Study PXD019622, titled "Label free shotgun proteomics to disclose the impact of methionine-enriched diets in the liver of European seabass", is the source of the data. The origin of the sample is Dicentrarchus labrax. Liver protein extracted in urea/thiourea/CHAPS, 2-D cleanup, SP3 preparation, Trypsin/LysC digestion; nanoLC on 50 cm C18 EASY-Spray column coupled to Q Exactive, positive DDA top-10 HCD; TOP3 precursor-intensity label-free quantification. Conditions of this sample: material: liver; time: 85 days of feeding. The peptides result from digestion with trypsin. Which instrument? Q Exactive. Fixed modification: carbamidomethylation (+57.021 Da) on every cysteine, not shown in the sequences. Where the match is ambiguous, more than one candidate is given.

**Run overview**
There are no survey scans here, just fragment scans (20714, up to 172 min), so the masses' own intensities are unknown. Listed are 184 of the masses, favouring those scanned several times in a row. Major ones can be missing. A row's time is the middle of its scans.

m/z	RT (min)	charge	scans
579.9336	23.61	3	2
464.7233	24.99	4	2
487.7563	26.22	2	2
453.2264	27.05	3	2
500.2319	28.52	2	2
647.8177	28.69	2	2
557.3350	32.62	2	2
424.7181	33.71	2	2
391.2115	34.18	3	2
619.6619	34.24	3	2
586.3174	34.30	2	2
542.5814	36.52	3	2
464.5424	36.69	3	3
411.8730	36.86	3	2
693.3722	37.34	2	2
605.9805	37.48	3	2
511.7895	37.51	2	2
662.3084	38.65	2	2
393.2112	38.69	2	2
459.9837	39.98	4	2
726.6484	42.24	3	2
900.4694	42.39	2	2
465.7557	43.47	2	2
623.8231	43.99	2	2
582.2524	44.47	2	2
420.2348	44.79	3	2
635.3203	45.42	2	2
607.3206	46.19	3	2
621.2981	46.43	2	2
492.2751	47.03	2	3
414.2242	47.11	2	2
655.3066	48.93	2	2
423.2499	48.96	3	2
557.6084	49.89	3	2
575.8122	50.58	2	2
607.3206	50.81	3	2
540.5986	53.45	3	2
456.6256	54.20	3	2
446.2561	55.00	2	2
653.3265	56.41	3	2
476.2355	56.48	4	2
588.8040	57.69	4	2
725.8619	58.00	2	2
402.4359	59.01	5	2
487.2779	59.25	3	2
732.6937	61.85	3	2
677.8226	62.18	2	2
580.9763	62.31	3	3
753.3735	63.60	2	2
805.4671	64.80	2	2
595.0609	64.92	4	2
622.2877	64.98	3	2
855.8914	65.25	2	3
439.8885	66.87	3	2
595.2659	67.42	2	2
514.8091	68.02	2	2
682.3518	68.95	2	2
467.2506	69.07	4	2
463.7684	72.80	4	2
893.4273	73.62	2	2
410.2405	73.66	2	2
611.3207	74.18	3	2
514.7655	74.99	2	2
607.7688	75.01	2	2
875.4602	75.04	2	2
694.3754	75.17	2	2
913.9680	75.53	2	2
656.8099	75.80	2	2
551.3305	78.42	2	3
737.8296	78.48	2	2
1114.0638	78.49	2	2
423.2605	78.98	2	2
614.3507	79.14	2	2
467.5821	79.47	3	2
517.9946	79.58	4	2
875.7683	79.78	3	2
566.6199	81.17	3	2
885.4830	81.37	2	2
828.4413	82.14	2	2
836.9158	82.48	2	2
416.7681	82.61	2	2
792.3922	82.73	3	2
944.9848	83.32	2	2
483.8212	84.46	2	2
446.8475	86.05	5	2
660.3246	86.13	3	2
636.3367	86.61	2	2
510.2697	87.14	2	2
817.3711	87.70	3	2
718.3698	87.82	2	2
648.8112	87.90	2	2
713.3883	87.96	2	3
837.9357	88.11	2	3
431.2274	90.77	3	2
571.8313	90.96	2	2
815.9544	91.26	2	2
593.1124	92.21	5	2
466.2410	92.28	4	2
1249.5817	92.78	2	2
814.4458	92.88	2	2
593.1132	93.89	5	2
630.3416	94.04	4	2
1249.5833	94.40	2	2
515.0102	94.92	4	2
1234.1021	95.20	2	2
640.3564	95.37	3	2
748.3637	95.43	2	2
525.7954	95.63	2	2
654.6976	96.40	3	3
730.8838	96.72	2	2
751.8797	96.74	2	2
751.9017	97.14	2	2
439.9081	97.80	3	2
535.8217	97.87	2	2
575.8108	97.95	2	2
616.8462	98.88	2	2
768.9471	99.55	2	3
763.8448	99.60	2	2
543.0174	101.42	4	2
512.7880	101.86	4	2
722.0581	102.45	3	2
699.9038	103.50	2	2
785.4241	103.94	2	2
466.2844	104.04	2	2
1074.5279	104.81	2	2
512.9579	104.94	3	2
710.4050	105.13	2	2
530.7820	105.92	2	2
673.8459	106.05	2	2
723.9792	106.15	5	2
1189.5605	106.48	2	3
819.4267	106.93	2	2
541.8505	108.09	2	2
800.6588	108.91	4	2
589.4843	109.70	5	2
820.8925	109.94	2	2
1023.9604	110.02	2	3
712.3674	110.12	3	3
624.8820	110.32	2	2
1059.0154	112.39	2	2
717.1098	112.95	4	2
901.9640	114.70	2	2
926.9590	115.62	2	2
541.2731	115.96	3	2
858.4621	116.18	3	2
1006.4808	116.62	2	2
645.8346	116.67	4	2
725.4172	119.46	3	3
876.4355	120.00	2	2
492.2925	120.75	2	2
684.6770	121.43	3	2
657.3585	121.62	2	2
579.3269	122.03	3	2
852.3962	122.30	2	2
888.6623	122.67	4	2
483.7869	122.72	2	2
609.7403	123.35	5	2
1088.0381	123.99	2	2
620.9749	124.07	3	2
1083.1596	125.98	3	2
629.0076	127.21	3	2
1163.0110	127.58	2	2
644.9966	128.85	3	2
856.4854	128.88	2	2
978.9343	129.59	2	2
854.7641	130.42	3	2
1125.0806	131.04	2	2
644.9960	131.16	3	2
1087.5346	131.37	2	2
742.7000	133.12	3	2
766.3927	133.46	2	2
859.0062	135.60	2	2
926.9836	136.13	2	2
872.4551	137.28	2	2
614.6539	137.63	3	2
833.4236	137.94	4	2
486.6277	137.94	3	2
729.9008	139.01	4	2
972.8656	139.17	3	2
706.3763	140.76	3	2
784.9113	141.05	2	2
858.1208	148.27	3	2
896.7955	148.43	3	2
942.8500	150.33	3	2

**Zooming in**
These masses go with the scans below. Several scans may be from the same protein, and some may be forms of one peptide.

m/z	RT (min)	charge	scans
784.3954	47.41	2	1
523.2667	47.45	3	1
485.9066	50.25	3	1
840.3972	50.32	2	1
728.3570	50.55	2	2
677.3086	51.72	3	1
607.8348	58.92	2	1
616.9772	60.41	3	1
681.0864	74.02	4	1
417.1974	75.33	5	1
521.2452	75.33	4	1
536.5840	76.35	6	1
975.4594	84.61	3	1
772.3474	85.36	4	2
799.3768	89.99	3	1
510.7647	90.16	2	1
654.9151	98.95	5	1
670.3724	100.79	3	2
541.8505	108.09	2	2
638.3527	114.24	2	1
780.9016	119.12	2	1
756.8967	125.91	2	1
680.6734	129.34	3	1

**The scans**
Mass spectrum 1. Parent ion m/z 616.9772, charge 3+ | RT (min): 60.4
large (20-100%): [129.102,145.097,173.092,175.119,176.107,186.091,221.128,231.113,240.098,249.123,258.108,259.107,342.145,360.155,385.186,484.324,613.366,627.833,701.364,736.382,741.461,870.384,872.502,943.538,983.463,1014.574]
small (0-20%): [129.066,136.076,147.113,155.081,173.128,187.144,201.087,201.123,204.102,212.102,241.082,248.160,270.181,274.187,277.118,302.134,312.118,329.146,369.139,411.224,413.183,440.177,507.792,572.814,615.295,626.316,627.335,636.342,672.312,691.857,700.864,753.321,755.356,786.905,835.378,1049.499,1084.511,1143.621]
Annotated peaks: 175.119 = y1 | 274.187 = y2 | 484.324 = y4 | 613.366 = y5 | 741.461 = y6 | 872.502 = y7 | 943.538 = y8 | 1014.574 = y9 | 507.792 = y9(2+) | 1143.621 = y10 | 636.342 = y11(2+) | 700.864 = y12(2+) | 736.382 = y13(2+) | 786.905 = y14(2+) | 277.118 = b2 | 627.335 = y11-18(2+) | 627.833 = y11-17(2+) | 691.857 = y12-18(2+) | 259.107 = b2-18 | 360.155 = b3-18 | 249.123 = a2 | 145.097 = int TA-28 | 155.081 = int TA-18 | 173.092 = int TA | 201.087 = int AE | 240.098 = int EQ-18 | 258.108 = int EQ | 302.134 = int TAE | 329.146 = int AEQ | 701.364 = y12(2+)+i
Candidate: EFTAEQEAAMKEPIVR (almost certain)

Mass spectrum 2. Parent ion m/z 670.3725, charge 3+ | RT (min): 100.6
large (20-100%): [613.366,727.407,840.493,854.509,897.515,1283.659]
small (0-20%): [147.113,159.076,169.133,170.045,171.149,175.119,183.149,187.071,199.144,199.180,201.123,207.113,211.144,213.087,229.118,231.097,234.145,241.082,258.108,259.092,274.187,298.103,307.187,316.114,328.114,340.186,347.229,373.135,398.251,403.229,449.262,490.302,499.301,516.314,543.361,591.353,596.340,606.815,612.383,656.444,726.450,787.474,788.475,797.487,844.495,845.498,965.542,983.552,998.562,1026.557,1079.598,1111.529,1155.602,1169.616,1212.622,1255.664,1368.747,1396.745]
Annotated peaks: 175.119 = y1 | 274.187 = y2 | 403.229 = y3 | 516.314 = y4 | 613.366 = y5 | 307.187 = y5(2+) | 726.450 = y6 | 797.487 = y7 | 854.509 = y8 | 983.552 = y9 | 1169.616 = y11 | 398.251 = b3 | 499.301 = b4 | 612.383 = b5 | 727.407 = b6 | 840.493 = b7 | 897.515 = b8 | 449.262 = b8(2+) | 1026.557 = b9 | 1155.602 = b10 | 1212.622 = b11 | 606.815 = b11(2+) | 1283.659 = b12 | 1396.745 = b13 | 596.340 = y5-17 | 965.542 = y9-18 | 998.562 = a9 | 1255.664 = a12 | 1368.747 = a13 | 159.076 = int GE-28 | 183.149 = int IP-28 | 187.071 = int GE | 201.123 = int LD-28 | 211.144 = int IP | 229.118 = int LD | 258.108 = int EGA | 298.103 = int GEE-18 | 316.114 = int GEE | 340.186 = int PLE | 373.135 = int GEEG
Candidate: RLQTLDLGEEGAIPLEVR (almost certain)
Likely interfering peptide: EESFGPVMIISK, charge 2, m/z 668.84; its peaks: 147.113 = y1 | 234.145 = y2 | 259.092 = b2 | 347.229 = y3 | 591.353 = y5 | 787.474 = y7 | 844.495 = y8

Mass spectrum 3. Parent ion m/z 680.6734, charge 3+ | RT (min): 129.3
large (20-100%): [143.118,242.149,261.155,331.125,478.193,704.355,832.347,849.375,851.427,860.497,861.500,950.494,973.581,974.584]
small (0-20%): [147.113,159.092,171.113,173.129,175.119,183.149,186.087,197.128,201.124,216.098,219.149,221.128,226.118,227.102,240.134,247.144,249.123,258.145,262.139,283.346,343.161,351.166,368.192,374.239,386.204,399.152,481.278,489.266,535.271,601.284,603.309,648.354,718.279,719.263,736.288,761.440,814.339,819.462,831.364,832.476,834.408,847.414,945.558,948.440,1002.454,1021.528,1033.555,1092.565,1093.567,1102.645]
Annotated peaks: 147.113 = y1 | 261.155 = y2 | 374.239 = y3 | 489.266 = y4 | 603.309 = y5 | 704.355 = y6 | 851.427 = y7 | 950.494 = y8 | 1021.528 = y9 | 1092.565 = y10 | 186.087 = b2 | 736.288 = b7 | 849.375 = b8 | 948.440 = b9 | 718.279 = b7-18 | 719.263 = b7-17 | 831.364 = b8-18 | 832.347 = b8-17 | 1002.454 = b10-17 | 242.149 = int VAA | 331.125 = int NTD | 343.161 = int NDI | 478.193 = int FTND | 1093.567 = y10+i
Candidate: ANNTDYGLVAAVFTNDINK (almost certain)
Likely interfering peptide: GSLQLPLQFLSR, charge 2, m/z 679.89; its peaks: 175.119 = y1 | 258.145 = b3 | 386.204 = b4 | 860.497 = y7 | 973.581 = y8

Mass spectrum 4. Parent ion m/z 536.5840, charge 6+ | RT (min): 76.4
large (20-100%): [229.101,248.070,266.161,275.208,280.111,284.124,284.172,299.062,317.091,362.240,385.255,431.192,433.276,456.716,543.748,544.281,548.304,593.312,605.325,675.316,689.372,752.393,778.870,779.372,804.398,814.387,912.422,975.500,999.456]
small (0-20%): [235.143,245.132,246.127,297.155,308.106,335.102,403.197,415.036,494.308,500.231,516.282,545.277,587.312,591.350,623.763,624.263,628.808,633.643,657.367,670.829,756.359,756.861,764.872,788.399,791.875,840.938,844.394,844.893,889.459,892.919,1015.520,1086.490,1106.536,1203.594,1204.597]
Annotated peaks: 275.208 = y2 | 362.240 = y3 | 433.276 = y4 | 548.304 = y5 | 605.325 = y6 | 752.393 = y7 | 912.422 = y8 | 456.716 = y8(2+) | 999.456 = y9 | 500.231 = y9(2+) | 1086.490 = y10 | 543.748 = y10(2+) | 623.763 = y11(2+) | 587.312 = y6-18 | 317.091 = int CSS-18 | 335.102 = int CSS | 624.263 = y11(2+)+i
Candidate: LPMPNLRDELHHSGWNACSSCFGDASKK (highly likely)

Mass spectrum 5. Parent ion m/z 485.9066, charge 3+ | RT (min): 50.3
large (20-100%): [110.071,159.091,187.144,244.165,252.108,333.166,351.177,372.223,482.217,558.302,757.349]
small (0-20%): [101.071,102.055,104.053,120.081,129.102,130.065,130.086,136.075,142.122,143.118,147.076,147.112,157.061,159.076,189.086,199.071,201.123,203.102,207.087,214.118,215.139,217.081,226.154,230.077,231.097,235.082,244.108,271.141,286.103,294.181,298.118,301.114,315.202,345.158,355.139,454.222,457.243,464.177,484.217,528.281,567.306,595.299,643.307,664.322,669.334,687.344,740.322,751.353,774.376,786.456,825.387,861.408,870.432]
Annotated peaks: 147.112 = y1 | 244.165 = y2 | 315.202 = y3 | 372.223 = y4 | 558.302 = y5 | 687.344 = y6 | 774.376 = y7 | 861.408 = y8 | 252.108 = b2 | 351.177 = b3 | 482.217 = b4 | 595.299 = b5 | 129.102 = y1-18 | 130.086 = y1-17 | 226.154 = y2-18 | 271.141 = y5-17(2+) | 669.334 = y6-18 | 757.349 = y7-17 | 235.082 = b2-17 | 333.166 = b3-18 | 664.322 = b6-18 | 751.353 = b7-18 | 454.222 = a4 | 567.306 = a5 | 189.086 = int SE-28 | 199.071 = int SE-18 | 201.123 = int IS | 214.118 = int NV | 217.081 = int SE | 244.108 = int WG | 345.158 = int NVM | 102.055 = immonium E | 104.053 = immonium M | 110.071 = immonium H | 159.091 = immonium W
Candidate: HNVMISSEWGAPK (almost certain)

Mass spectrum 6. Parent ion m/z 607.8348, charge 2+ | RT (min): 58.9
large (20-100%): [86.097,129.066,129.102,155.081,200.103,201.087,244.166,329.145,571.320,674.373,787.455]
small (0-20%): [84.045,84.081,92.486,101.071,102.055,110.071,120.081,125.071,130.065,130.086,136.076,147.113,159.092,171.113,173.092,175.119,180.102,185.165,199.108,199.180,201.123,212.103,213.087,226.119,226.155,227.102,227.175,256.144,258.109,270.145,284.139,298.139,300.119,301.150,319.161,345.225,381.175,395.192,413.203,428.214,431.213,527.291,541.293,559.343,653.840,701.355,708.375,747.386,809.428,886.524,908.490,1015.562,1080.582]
Annotated peaks: 147.113 = y1 | 244.166 = y2 | 559.343 = y5 | 674.373 = y6 | 787.455 = y7 | 886.524 = y8 | 1015.562 = y9 | 129.066 = b2 | 200.103 = b3 | 329.145 = b4 | 428.214 = b5 | 541.293 = b6 | 129.102 = y1-18 | 130.086 = y1-17 | 226.155 = y2-18 | 101.071 = a2 | 301.150 = a4 | 258.109 = int GAE | 431.213 = int IDTT | 84.045 = immonium E-18 | 84.081 = immonium K-17 | 86.097 = immonium L/I | 102.055 = immonium E
Candidate: AGAEVIDTTIPK (almost certain)
Likely interfering peptide: AGPWTPEATVTHPEAVR, charge 3, m/z 606.98; its peaks: 175.119 = y1 | 226.119 = b3 | 345.225 = y3 | 571.320 = y5 | 708.375 = y6 | 809.428 = y7 | 908.490 = y8 | 1080.582 = y10

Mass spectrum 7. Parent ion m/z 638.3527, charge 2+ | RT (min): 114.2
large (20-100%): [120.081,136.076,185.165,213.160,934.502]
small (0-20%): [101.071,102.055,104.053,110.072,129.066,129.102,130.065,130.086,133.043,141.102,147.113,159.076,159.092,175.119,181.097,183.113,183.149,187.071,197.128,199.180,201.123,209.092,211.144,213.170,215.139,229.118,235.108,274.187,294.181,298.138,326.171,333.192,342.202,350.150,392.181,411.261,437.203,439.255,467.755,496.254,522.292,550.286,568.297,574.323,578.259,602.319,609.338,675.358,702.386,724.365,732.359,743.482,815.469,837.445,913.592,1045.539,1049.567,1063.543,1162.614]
Annotated peaks: 147.113 = y1 | 333.192 = y2 | 496.254 = y3 | 609.338 = y4 | 724.365 = y5 | 837.445 = y6 | 934.502 = y7 | 467.755 = y7(2+) | 1063.543 = y8 | 1162.614 = y9 | 213.160 = b2 | 342.202 = b3 | 439.255 = b4 | 129.102 = y1-18 | 130.086 = y1-17 | 1045.539 = y8-18 | 185.165 = a2 | 411.261 = a4 | 183.149 = int PI-28 | 201.123 = int VE-28 | 211.144 = int PI | 229.118 = int VE | 326.171 = int VEP | 350.150 = int YW | 392.181 = int DLY | 578.259 = int DLYW | 602.319 = int PIDLY | 102.055 = immonium E | 136.076 = immonium Y | 159.092 = immonium W
Candidate: IVEPIDLYWK (almost certain)

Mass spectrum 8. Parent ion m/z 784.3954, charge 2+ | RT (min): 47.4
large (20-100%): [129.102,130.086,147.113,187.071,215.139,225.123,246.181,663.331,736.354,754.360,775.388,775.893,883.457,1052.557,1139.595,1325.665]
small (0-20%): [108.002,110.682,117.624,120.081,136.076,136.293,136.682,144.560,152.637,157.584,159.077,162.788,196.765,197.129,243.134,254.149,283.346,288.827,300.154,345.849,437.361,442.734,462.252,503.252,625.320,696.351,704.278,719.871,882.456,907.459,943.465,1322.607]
Annotated peaks: 147.113 = y1 | 246.181 = y2 | 462.252 = y4 | 625.320 = y5 | 754.360 = y6 | 882.456 = y7 | 1052.557 = y9 | 1139.595 = y10 | 1325.665 = y12 | 663.331 = y12(2+) | 719.871 = y13(2+) | 243.134 = b2 | 300.154 = b3 | 943.465 = b9 | 1322.607 = b12 | 129.102 = y1-18 | 130.086 = y1-17 | 736.354 = y6-18 | 225.123 = b2-18 | 215.139 = a2 | 775.388 = precursor-18(2+) | 159.077 = int GE-28 | 187.071 = int GE | 136.076 = immonium Y
Candidate: ELGESGLKEYSEVK (almost certain)

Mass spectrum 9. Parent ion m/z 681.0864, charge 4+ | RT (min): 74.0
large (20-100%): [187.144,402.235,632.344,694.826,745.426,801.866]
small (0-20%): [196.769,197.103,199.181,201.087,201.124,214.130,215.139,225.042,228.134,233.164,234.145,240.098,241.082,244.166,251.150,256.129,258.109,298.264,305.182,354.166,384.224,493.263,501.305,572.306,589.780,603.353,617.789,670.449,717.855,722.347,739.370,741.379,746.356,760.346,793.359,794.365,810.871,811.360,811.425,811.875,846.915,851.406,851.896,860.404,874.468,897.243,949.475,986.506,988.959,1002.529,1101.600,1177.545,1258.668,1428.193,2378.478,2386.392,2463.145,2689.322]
Annotated peaks: 234.145 = y2 | 305.182 = y3 | 402.235 = y4 | 501.305 = y5 | 632.344 = y6 | 745.426 = y7 | 874.468 = y8 | 1002.529 = y9 | 1101.600 = y10 | 214.130 = b2 | 811.425 = b8 | 1177.545 = b11 | 617.789 = b12(2+) | 694.826 = b14(2+) | 760.346 = b15(2+) | 810.871 = b16(2+) | 860.404 = b17(2+) | 988.959 = b19(2+) | 384.224 = y4-18 | 197.103 = b2-17 | 801.866 = b16-18(2+) | 851.406 = b17-18(2+) | 851.896 = b17-17(2+) | 201.124 = int TV | 228.134 = int VQ | 240.098 = int QE-18 | 256.129 = int PAS | 258.109 = int QE
Candidate: GRPAPAFNHNDGPGMTVQEIMVPASK (almost certain)

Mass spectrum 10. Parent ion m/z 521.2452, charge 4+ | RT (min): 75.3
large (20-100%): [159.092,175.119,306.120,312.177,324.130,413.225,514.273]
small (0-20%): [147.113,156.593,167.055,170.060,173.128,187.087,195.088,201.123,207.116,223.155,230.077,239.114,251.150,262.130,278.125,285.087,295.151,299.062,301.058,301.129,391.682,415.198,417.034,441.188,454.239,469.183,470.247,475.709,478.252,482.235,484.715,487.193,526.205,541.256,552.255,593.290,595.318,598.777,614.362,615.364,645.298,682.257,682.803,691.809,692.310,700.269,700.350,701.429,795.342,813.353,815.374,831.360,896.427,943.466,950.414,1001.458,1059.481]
Annotated peaks: 175.119 = y1 | 312.177 = y2 | 156.593 = y2(2+) | 413.225 = y3 | 207.116 = y3(2+) | 514.273 = y4 | 700.350 = y5 | 815.374 = y6 | 1001.458 = y7 | 324.130 = b3 | 487.193 = b4 | 831.360 = b8 | 484.715 = b9(2+) | 541.256 = b10(2+) | 691.809 = b12(2+) | 295.151 = y2-17 | 306.120 = b3-18 | 469.183 = b4-18 | 526.205 = b5-18 | 700.269 = b7-18 | 813.353 = b8-18 | 950.414 = b9-18 | 475.709 = b9-18(2+) | 682.803 = b12-18(2+) | 173.128 = int SL-28 | 195.088 = int GH | 201.123 = int SL | 223.155 = int LH-28 | 239.114 = int TH | 251.150 = int LH | 301.129 = int HY | 415.198 = int IWD | 552.255 = int HIWD | 159.092 = immonium W | 692.310 = b12(2+)+i
Candidate: EGHYGSSLHIWDWTTHR (almost certain)

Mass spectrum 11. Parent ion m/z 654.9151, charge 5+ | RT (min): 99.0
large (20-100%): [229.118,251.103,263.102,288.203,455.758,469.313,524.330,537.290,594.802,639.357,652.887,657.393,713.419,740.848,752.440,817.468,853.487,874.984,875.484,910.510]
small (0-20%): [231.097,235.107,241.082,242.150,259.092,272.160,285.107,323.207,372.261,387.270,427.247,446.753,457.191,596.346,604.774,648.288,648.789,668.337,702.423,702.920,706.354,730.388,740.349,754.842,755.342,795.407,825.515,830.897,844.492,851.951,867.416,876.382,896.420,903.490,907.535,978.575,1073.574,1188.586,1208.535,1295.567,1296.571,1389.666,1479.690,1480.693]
Annotated peaks: 288.203 = y2 | 387.270 = y3 | 524.330 = y4 | 639.357 = y5 | 752.440 = y6 | 853.487 = y7 | 427.247 = y7(2+) | 910.510 = y8 | 455.758 = y8(2+) | 1073.574 = y9 | 537.290 = y9(2+) | 594.802 = y10(2+) | 668.337 = y11(2+) | 272.160 = b3 | 1479.690 = b12 | 740.349 = b12(2+) | 446.753 = y8-18(2+) | 457.191 = int PTEE | 1480.693 = b12+i
Candidate: AISPDKEYFHYQPTEEFDYGTIDHVIR (almost certain)

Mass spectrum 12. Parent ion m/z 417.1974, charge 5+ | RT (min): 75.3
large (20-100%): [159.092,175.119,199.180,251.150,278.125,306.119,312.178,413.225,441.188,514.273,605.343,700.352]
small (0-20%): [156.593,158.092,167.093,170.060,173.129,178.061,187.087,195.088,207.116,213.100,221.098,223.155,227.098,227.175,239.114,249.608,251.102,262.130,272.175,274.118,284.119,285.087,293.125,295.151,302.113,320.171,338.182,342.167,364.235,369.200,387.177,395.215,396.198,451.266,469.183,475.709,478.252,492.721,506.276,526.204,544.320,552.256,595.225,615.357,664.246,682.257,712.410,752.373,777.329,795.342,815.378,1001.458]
The same neutral mass as scan 10, in a different charge state and at about the same time. Recurring here: that scan's y2, y2(2+), y3, y3(2+), y4, y5, y6 and y7.
Annotated peaks: 175.119 = y1 | 312.178 = y2 | 156.593 = y2(2+) | 413.225 = y3 | 207.116 = y3(2+) | 514.273 = y4 | 700.352 = y5 | 815.378 = y6 | 1001.458 = y7 | 158.092 = y1-17 | 295.151 = y2-17 | 395.215 = y3-18 | 396.198 = y3-17 | 342.167 = y5-17(2+) | 492.721 = y7-17(2+) | 306.119 = b3-18 | 469.183 = b4-18 | 526.204 = b5-18 | 475.709 = b9-18(2+) | 167.093 = int GH-28 | 195.088 = int GH | 223.155 = int LH-28 | 239.114 = int TH | 251.150 = int LH | 274.118 = int WD-28 | 302.113 = int WD | 320.171 = int SLH-18 | 338.182 = int SLH | 364.235 = int LHI | 451.266 = int SLHI | 552.256 = int HIWD | 159.092 = immonium W
Candidate: EGHYGSSLHIWDWTTHR (highly likely)

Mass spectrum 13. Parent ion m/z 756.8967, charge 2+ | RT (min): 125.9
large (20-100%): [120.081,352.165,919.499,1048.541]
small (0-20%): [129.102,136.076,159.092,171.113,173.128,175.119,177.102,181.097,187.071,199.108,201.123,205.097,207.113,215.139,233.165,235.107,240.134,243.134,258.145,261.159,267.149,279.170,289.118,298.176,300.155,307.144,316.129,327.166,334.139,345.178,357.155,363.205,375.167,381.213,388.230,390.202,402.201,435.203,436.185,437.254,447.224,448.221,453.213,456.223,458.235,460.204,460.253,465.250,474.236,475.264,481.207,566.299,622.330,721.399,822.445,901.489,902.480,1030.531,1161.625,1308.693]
Annotated peaks: 175.119 = y1 | 388.230 = y3 | 475.264 = y4 | 622.330 = y5 | 721.399 = y6 | 822.445 = y7 | 919.499 = y8 | 460.253 = y8(2+) | 1048.541 = y9 | 1161.625 = y10 | 1308.693 = y11 | 205.097 = b2 | 352.165 = b3 | 465.250 = b4 | 458.235 = y4-17 | 901.489 = y8-18 | 902.480 = y8-17 | 1030.531 = y9-18 | 177.102 = a2 | 437.254 = a4 | 171.113 = int PT-28 | 173.128 = int TV-28 | 181.097 = int PT-18 | 199.108 = int PT | 201.123 = int TV | 207.113 = int FS-28 | 215.139 = int IE-28 | 233.165 = int FI-28 | 235.107 = int FS | 243.134 = int IE | 261.159 = int FI | 298.176 = int PTV | 390.202 = int FIE | 448.221 = int VFSN | 120.081 = immonium F
Candidate: GFFIEPTVFSNVR (almost certain)

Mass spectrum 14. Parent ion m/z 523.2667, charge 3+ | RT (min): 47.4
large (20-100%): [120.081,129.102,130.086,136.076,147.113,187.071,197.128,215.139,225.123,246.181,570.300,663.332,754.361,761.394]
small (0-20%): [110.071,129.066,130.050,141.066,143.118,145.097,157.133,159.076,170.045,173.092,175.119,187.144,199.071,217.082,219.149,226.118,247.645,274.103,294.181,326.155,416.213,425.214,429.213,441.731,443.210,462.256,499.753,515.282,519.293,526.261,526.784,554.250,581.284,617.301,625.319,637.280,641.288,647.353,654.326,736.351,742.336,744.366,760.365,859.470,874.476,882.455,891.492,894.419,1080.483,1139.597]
The same neutral mass as scan 8, at another charge and at about the same time. The peaks in common include scan 8's y1, y2, y4, y5, y6, y7, y10 and y12(2+).
Annotated peaks: 147.113 = y1 | 246.181 = y2 | 462.256 = y4 | 625.319 = y5 | 754.361 = y6 | 882.455 = y7 | 441.731 = y7(2+) | 526.784 = y9(2+) | 1139.597 = y10 | 570.300 = y10(2+) | 663.332 = y12(2+) | 129.102 = y1-18 | 130.086 = y1-17 | 736.351 = y6-18 | 654.326 = y12-18(2+) | 225.123 = b2-18 | 215.139 = a2 | 274.103 = int GES | 136.076 = immonium Y
Candidate: ELGESGLKEYSEVK (almost certain)

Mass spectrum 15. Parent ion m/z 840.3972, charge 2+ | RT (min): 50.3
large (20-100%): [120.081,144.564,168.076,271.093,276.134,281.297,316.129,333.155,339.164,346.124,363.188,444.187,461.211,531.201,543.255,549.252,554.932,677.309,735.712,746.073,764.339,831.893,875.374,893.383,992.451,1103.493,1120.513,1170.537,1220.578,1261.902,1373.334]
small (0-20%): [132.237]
Annotated peaks: 363.188 = y3 | 549.252 = y5 | 677.309 = y7 | 764.339 = y8 | 893.383 = y9 | 992.451 = y10 | 1120.513 = y11 | 333.155 = b3 | 461.211 = b4 | 875.374 = y9-18 | 1103.493 = y11-17 | 168.076 = b2-18 | 316.129 = b3-17 | 444.187 = b4-17 | 543.255 = b5-17 | 1170.537 = b12-18 | 831.893 = precursor-17(2+) | 276.134 = int FQ | 346.124 = int EES | 120.081 = immonium F
Candidate: QGFQVQVESGAGEESK (almost certain)

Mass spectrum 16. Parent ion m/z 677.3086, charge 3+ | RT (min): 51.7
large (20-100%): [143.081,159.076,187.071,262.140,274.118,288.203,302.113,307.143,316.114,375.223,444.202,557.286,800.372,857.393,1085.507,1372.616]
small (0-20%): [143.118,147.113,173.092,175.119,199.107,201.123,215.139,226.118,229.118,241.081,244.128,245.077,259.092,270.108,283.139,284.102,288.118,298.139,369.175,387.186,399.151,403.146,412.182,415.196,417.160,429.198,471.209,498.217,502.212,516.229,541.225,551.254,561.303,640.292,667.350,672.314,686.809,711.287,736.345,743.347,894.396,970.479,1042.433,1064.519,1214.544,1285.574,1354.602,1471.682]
Annotated peaks: 147.113 = y1 | 307.143 = y2 | 444.202 = y3 | 557.286 = y4 | 672.314 = y5 | 743.347 = y6 | 800.372 = y7 | 857.393 = y8 | 429.198 = y8(2+) | 970.479 = y9 | 1085.507 = y10 | 1214.544 = y11 | 1285.574 = y12 | 1372.616 = y13 | 686.809 = y13(2+) | 1471.682 = y14 | 736.345 = y14(2+) | 143.081 = b2 | 244.128 = b3 | 1354.602 = y13-18 | 226.118 = b3-18 | 283.139 = b4-18 | 412.182 = b5-18 | 541.225 = b6-18 | 640.292 = b7-18 | 1042.433 = b11-18 | 159.076 = int TG | 173.092 = int AT | 187.071 = int GE | 201.123 = int EV-28 | 229.118 = int EV | 241.081 = int EE-18 | 245.077 = int ED | 259.092 = int EE | 270.108 = int TGE-18 | 288.118 = int TGE | 316.114 = int GEE | 387.186 = int EVSA | 403.146 = int SAED | 417.160 = int TGEE
Candidate: AATGEEVSAEDLGGADLHCK (almost certain)

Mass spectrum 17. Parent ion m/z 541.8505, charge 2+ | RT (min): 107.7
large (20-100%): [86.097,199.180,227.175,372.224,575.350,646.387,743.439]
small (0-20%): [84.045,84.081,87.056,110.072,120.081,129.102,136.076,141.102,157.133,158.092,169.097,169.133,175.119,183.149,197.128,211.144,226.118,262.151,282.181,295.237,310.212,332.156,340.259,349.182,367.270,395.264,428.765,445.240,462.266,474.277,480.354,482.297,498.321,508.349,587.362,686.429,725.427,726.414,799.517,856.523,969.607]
Annotated peaks: 175.119 = y1 | 262.151 = y2 | 349.182 = y3 | 462.266 = y4 | 575.350 = y5 | 646.387 = y6 | 743.439 = y7 | 372.224 = y7(2+) | 856.523 = y8 | 428.765 = y8(2+) | 969.607 = y9 | 227.175 = b2 | 340.259 = b3 | 508.349 = b5 | 158.092 = y1-17 | 332.156 = y3-17 | 445.240 = y4-17 | 725.427 = y7-18 | 726.414 = y7-17 | 199.180 = a2 | 480.354 = a5 | 141.102 = int PA-28 | 169.097 = int PA | 183.149 = int LP-28 | 211.144 = int LP | 282.181 = int LPA | 395.264 = int ILPA | 482.297 = int PALIS | 86.097 = immonium L/I
Candidate: LILPALISSR (almost certain)
Likely interfering peptide: NELHNLLDKPQLQGIPVLVLGNKR, charge 5, m/z 542.52; its peaks: 474.277 = y4 | 587.362 = y5 | 686.429 = y6 | 799.517 = y7

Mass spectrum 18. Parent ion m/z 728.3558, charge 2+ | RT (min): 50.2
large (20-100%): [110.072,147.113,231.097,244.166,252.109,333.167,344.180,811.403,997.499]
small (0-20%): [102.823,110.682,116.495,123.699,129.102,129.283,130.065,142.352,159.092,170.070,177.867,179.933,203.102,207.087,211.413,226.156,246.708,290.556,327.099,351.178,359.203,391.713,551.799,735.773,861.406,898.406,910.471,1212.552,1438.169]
The same neutral mass as scan 5, at another charge and at about the same time. Recurring here: scan 5's b2, b3, y1, y2 and y8.
Annotated peaks: 147.113 = y1 | 244.166 = y2 | 344.180 = y6(2+) | 861.406 = y8 | 252.109 = b2 | 351.178 = b3 | 898.406 = b8 | 1212.552 = b11 | 129.102 = y1-18 | 226.156 = y2-18 | 333.167 = b3-18 | 110.072 = immonium H | 159.092 = immonium W
Candidate: HNVMISSEWGAPK (almost certain)

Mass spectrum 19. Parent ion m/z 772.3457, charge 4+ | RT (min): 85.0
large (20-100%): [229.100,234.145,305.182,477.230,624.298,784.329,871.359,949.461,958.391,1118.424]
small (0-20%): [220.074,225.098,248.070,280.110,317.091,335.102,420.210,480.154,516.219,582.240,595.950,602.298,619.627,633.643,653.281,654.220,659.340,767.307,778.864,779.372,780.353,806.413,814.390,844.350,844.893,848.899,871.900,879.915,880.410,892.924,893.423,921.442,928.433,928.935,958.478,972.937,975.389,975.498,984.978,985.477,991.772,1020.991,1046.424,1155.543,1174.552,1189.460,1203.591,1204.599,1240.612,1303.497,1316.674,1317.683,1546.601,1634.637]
Against scan 4, this peptide measures about 128.11 Da lighter. Shifted by that mass: scan 4's y6 to 477.230 (y5 here), y7 to 624.298 (y6 here), y8 to 784.329 (y7 here), y9 to 871.359 (y8 here), y10 to 958.391 (y9 here).
Annotated peaks: 234.145 = y2 | 305.182 = y3 | 420.210 = y4 | 477.230 = y5 | 624.298 = y6 | 784.329 = y7 | 871.359 = y8 | 958.391 = y9 | 1118.424 = y10 | 1189.460 = y11 | 1303.497 = y12 | 1546.601 = y14 | 991.772 = y26(3+) | 1316.674 = b11 | 949.461 = b16(2+) | 984.978 = b17(2+) | 767.307 = y7-17 | 220.074 = int CS-28 | 225.098 = int HS | 229.100 = int PM | 248.070 = int CS | 317.091 = int CSS-18 | 335.102 = int CSS | 480.154 = int CFGD | 985.477 = b17(2+)+i | 1317.683 = b11+i
Candidate: LPMPNLRDELHHSGWNACSSCFGDASK (almost certain)

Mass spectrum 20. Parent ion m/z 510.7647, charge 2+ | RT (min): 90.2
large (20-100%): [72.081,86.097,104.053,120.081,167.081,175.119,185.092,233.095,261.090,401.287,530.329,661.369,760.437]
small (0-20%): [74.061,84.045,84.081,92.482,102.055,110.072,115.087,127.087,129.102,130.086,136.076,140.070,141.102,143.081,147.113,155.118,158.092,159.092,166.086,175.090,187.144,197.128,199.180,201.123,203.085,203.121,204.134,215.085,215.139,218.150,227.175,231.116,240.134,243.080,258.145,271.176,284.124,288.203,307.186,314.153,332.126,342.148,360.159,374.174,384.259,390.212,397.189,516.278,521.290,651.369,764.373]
Annotated peaks: 175.119 = y1 | 288.203 = y2 | 401.287 = y3 | 530.329 = y4 | 661.369 = y5 | 760.437 = y6 | 261.090 = b2 | 360.159 = b3 | 158.092 = y1-17 | 271.176 = y2-17 | 384.259 = y3-17 | 243.080 = b2-18 | 342.148 = b3-18 | 102.055 = a1 | 233.095 = a2 | 199.180 = int LI-28 | 203.121 = int MV-28 | 227.175 = int LI | 231.116 = int MV | 374.174 = int MEL | 72.081 = immonium V | 84.045 = immonium E-18 | 86.097 = immonium L/I | 104.053 = immonium M
Candidate: EMVMELIR (almost certain)

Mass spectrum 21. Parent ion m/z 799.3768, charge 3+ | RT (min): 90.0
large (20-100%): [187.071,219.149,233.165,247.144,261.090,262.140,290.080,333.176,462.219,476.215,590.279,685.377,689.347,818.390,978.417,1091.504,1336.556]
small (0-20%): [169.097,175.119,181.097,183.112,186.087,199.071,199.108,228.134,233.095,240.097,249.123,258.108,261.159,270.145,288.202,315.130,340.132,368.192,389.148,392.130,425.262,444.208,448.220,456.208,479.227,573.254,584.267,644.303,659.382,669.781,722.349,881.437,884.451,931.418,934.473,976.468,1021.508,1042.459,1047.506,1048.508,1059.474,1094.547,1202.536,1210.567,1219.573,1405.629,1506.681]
Annotated peaks: 262.140 = y2 | 333.176 = y3 | 462.219 = y4 | 590.279 = y5 | 689.347 = y6 | 818.390 = y7 | 978.417 = y8 | 1091.504 = y9 | 1219.573 = y10 | 1405.629 = y12 | 1506.681 = y13 | 247.144 = b2 | 722.349 = b6 | 1048.508 = b10 | 444.208 = y4-18 | 573.254 = y5-17 | 1202.536 = y10-17 | 219.149 = a2 | 270.145 = int PAT | 315.130 = int GEQ | 389.148 = int CEV | 456.208 = int PATGE | 476.215 = int PTYN | 584.267 = int PATGEQ | 644.303 = int PTYNPA
Candidate: VFPTYNPATGEQICEVQEADK (almost certain)

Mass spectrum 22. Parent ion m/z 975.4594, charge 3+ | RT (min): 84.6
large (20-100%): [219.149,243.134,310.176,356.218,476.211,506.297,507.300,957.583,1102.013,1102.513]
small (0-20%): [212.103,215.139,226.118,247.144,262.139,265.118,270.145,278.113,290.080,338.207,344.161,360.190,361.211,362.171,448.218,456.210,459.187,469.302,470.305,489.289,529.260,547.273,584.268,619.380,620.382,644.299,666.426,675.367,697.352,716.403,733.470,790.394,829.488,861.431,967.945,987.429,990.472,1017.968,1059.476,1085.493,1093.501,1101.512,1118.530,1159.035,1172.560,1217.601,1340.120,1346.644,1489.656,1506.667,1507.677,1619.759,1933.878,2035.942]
Against scan 21, this peptide measures about 528.25 Da heavier. Recurring here: scan 21's b2 and y2. Shifted by that mass: that scan's y3 to 861.431 (y8 here), y4 to 990.472 (y9 here), y5 to 1118.530 (y10 here), y6 to 1217.601 (y11 here), y7 to 1346.644 (y12 here).
Annotated peaks: 262.139 = y2 | 361.211 = y3 | 547.273 = y5 | 675.367 = y6 | 790.394 = y7 | 861.431 = y8 | 990.472 = y9 | 1118.530 = y10 | 1217.601 = y11 | 1346.644 = y12 | 1506.667 = y13 | 1619.759 = y14 | 1933.878 = y17 | 1017.968 = y18(2+) | 1102.013 = y20(2+) | 1159.035 = y21(2+) | 247.144 = b2 | 529.260 = y5-18 | 1101.512 = y10-17 | 1489.656 = y13-17 | 1093.501 = y20-17(2+) | 219.149 = a2 | 270.145 = int PAT | 344.161 = int PTY-18 | 362.171 = int PTY | 456.210 = int PATGE | 476.211 = int PTYN | 584.268 = int PATGEQ | 644.299 = int PTYNPA | 1102.513 = y20(2+)+i | 1507.677 = y13+i
Candidate: VFPTYNPATGEQICEVQEADKADVDK (almost certain)

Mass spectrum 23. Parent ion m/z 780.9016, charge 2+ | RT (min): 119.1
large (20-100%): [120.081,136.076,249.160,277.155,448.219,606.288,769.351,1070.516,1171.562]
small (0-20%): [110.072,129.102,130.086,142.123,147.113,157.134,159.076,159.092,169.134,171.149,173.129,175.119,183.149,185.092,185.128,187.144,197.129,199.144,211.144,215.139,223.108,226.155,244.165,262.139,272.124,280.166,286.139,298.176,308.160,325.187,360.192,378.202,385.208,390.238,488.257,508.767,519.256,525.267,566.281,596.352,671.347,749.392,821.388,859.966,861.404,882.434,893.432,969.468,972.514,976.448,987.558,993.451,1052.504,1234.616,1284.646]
Annotated peaks: 147.113 = y1 | 262.139 = y2 | 448.219 = y3 | 519.256 = y4 | 606.288 = y5 | 769.351 = y6 | 882.434 = y7 | 969.468 = y8 | 1070.516 = y9 | 1171.562 = y10 | 1284.646 = y11 | 277.155 = b2 | 390.238 = b3 | 129.102 = y1-18 | 130.086 = y1-17 | 1052.504 = y9-18 | 249.160 = a2 | 159.076 = int SA | 187.144 = int LT-28 | 197.129 = int LT-18 | 215.139 = int LT | 360.192 = int YLT-18 | 378.202 = int YLT | 136.076 = immonium Y | 159.092 = immonium W
Candidate: LYLTTSLYSAWDK (almost certain)

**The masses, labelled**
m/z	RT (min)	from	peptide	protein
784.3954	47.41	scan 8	ELGESGLKEYSEVK	Aldehyde dehydrogenase 1 family, member A2 (A0A8C4GT73)
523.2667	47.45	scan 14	ELGESGLKEYSEVK	Aldehyde dehydrogenase 1 family, member A2 (A0A8C4GT73)
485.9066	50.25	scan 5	HNVMISSEWGAPK	selenbp1
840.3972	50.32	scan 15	QGFQVQVESGAGEESK	NAD(P) transhydrogenase, mitochondrial (A0A8C4EZ45)
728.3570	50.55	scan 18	HNVMISSEWGAPK	selenbp1
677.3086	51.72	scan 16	AATGEEVSAEDLGGADLHCK	mccc2
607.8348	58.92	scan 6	AGAEVIDTTIPK	NAAA
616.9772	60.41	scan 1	EFTAEQEAAMKEPIVR	mccc2
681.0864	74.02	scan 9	GRPAPAFNHNDGPGMTVQEIMVPASK	Far upstream element (FUSE) binding protein 1 (A0A8C4IWY9)
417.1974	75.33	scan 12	EGHYGSSLHIWDWTTHR	selenbp1
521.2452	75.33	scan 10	EGHYGSSLHIWDWTTHR	selenbp1
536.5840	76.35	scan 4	LPMPNLRDELHHSGWNACSSCFGDASKK	selenbp1
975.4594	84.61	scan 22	VFPTYNPATGEQICEVQEADKADVDK	Aldehyde dehydrogenase 1 family, member A2 (A0A8C4GT73)
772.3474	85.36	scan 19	LPMPNLRDELHHSGWNACSSCFGDASK	selenbp1
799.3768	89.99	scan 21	VFPTYNPATGEQICEVQEADK	Aldehyde dehydrogenase 1 family, member A2 (A0A8C4GT73)
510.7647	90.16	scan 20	EMVMELIR	Far upstream element (FUSE) binding protein 1 (A0A8C4IWY9)
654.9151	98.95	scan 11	AISPDKEYFHYQPTEEFDYGTIDHVIR	NAD(P) transhydrogenase, mitochondrial (A0A8C4EZ45)
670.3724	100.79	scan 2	RLQTLDLGEEGAIPLEVR	selenbp1
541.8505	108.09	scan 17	LILPALISSR	selenbp1
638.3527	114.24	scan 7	IVEPIDLYWK	selenbp1
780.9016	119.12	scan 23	LYLTTSLYSAWDK	selenbp1
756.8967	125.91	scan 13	GFFIEPTVFSNVR	Aldehyde dehydrogenase 1 family, member A2 (A0A8C4GT73)
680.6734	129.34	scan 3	ANNTDYGLVAAVFTNDINK	Aldehyde dehydrogenase 1 family, member A2 (A0A8C4GT73)

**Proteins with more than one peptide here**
- Scans 1 and 16: 2 peptides of Methylcrotonoyl-CoA carboxylase beta chain, mitochondrial (mccc2, A0A8C4H512). These scans cover residues 250-269 and 497-512 of its 564 residues.
- Scans 2, 4, 5, 7, 10, 12, 17, 18, 19 and 23: 8 peptides of Methanethiol oxidase (selenbp1, A0A8C4DN00). These scans cover residues 78-105, 109-118, 136-145, 211-223, 236-270 and 415-427 of its 488 residues.
- Scans 3, 8, 13, 14, 21 and 22: 5 peptides of Aldehyde dehydrogenase 1 family, member A2 (A0A8C4GT73). These scans cover residues 82-107, 424-436, 466-484 and 522-535 of its 546 residues.
- Scans 9 and 20: 2 peptides of Far upstream element (FUSE) binding protein 1 (A0A8C4IWY9). These scans cover residues 169-194 and 247-254 of its 647 residues.
- Scans 11 and 15: 2 peptides of NAD(P) transhydrogenase, mitochondrial (A0A8C4EZ45). These scans cover residues 86-101 and 399-425 of its 1085 residues.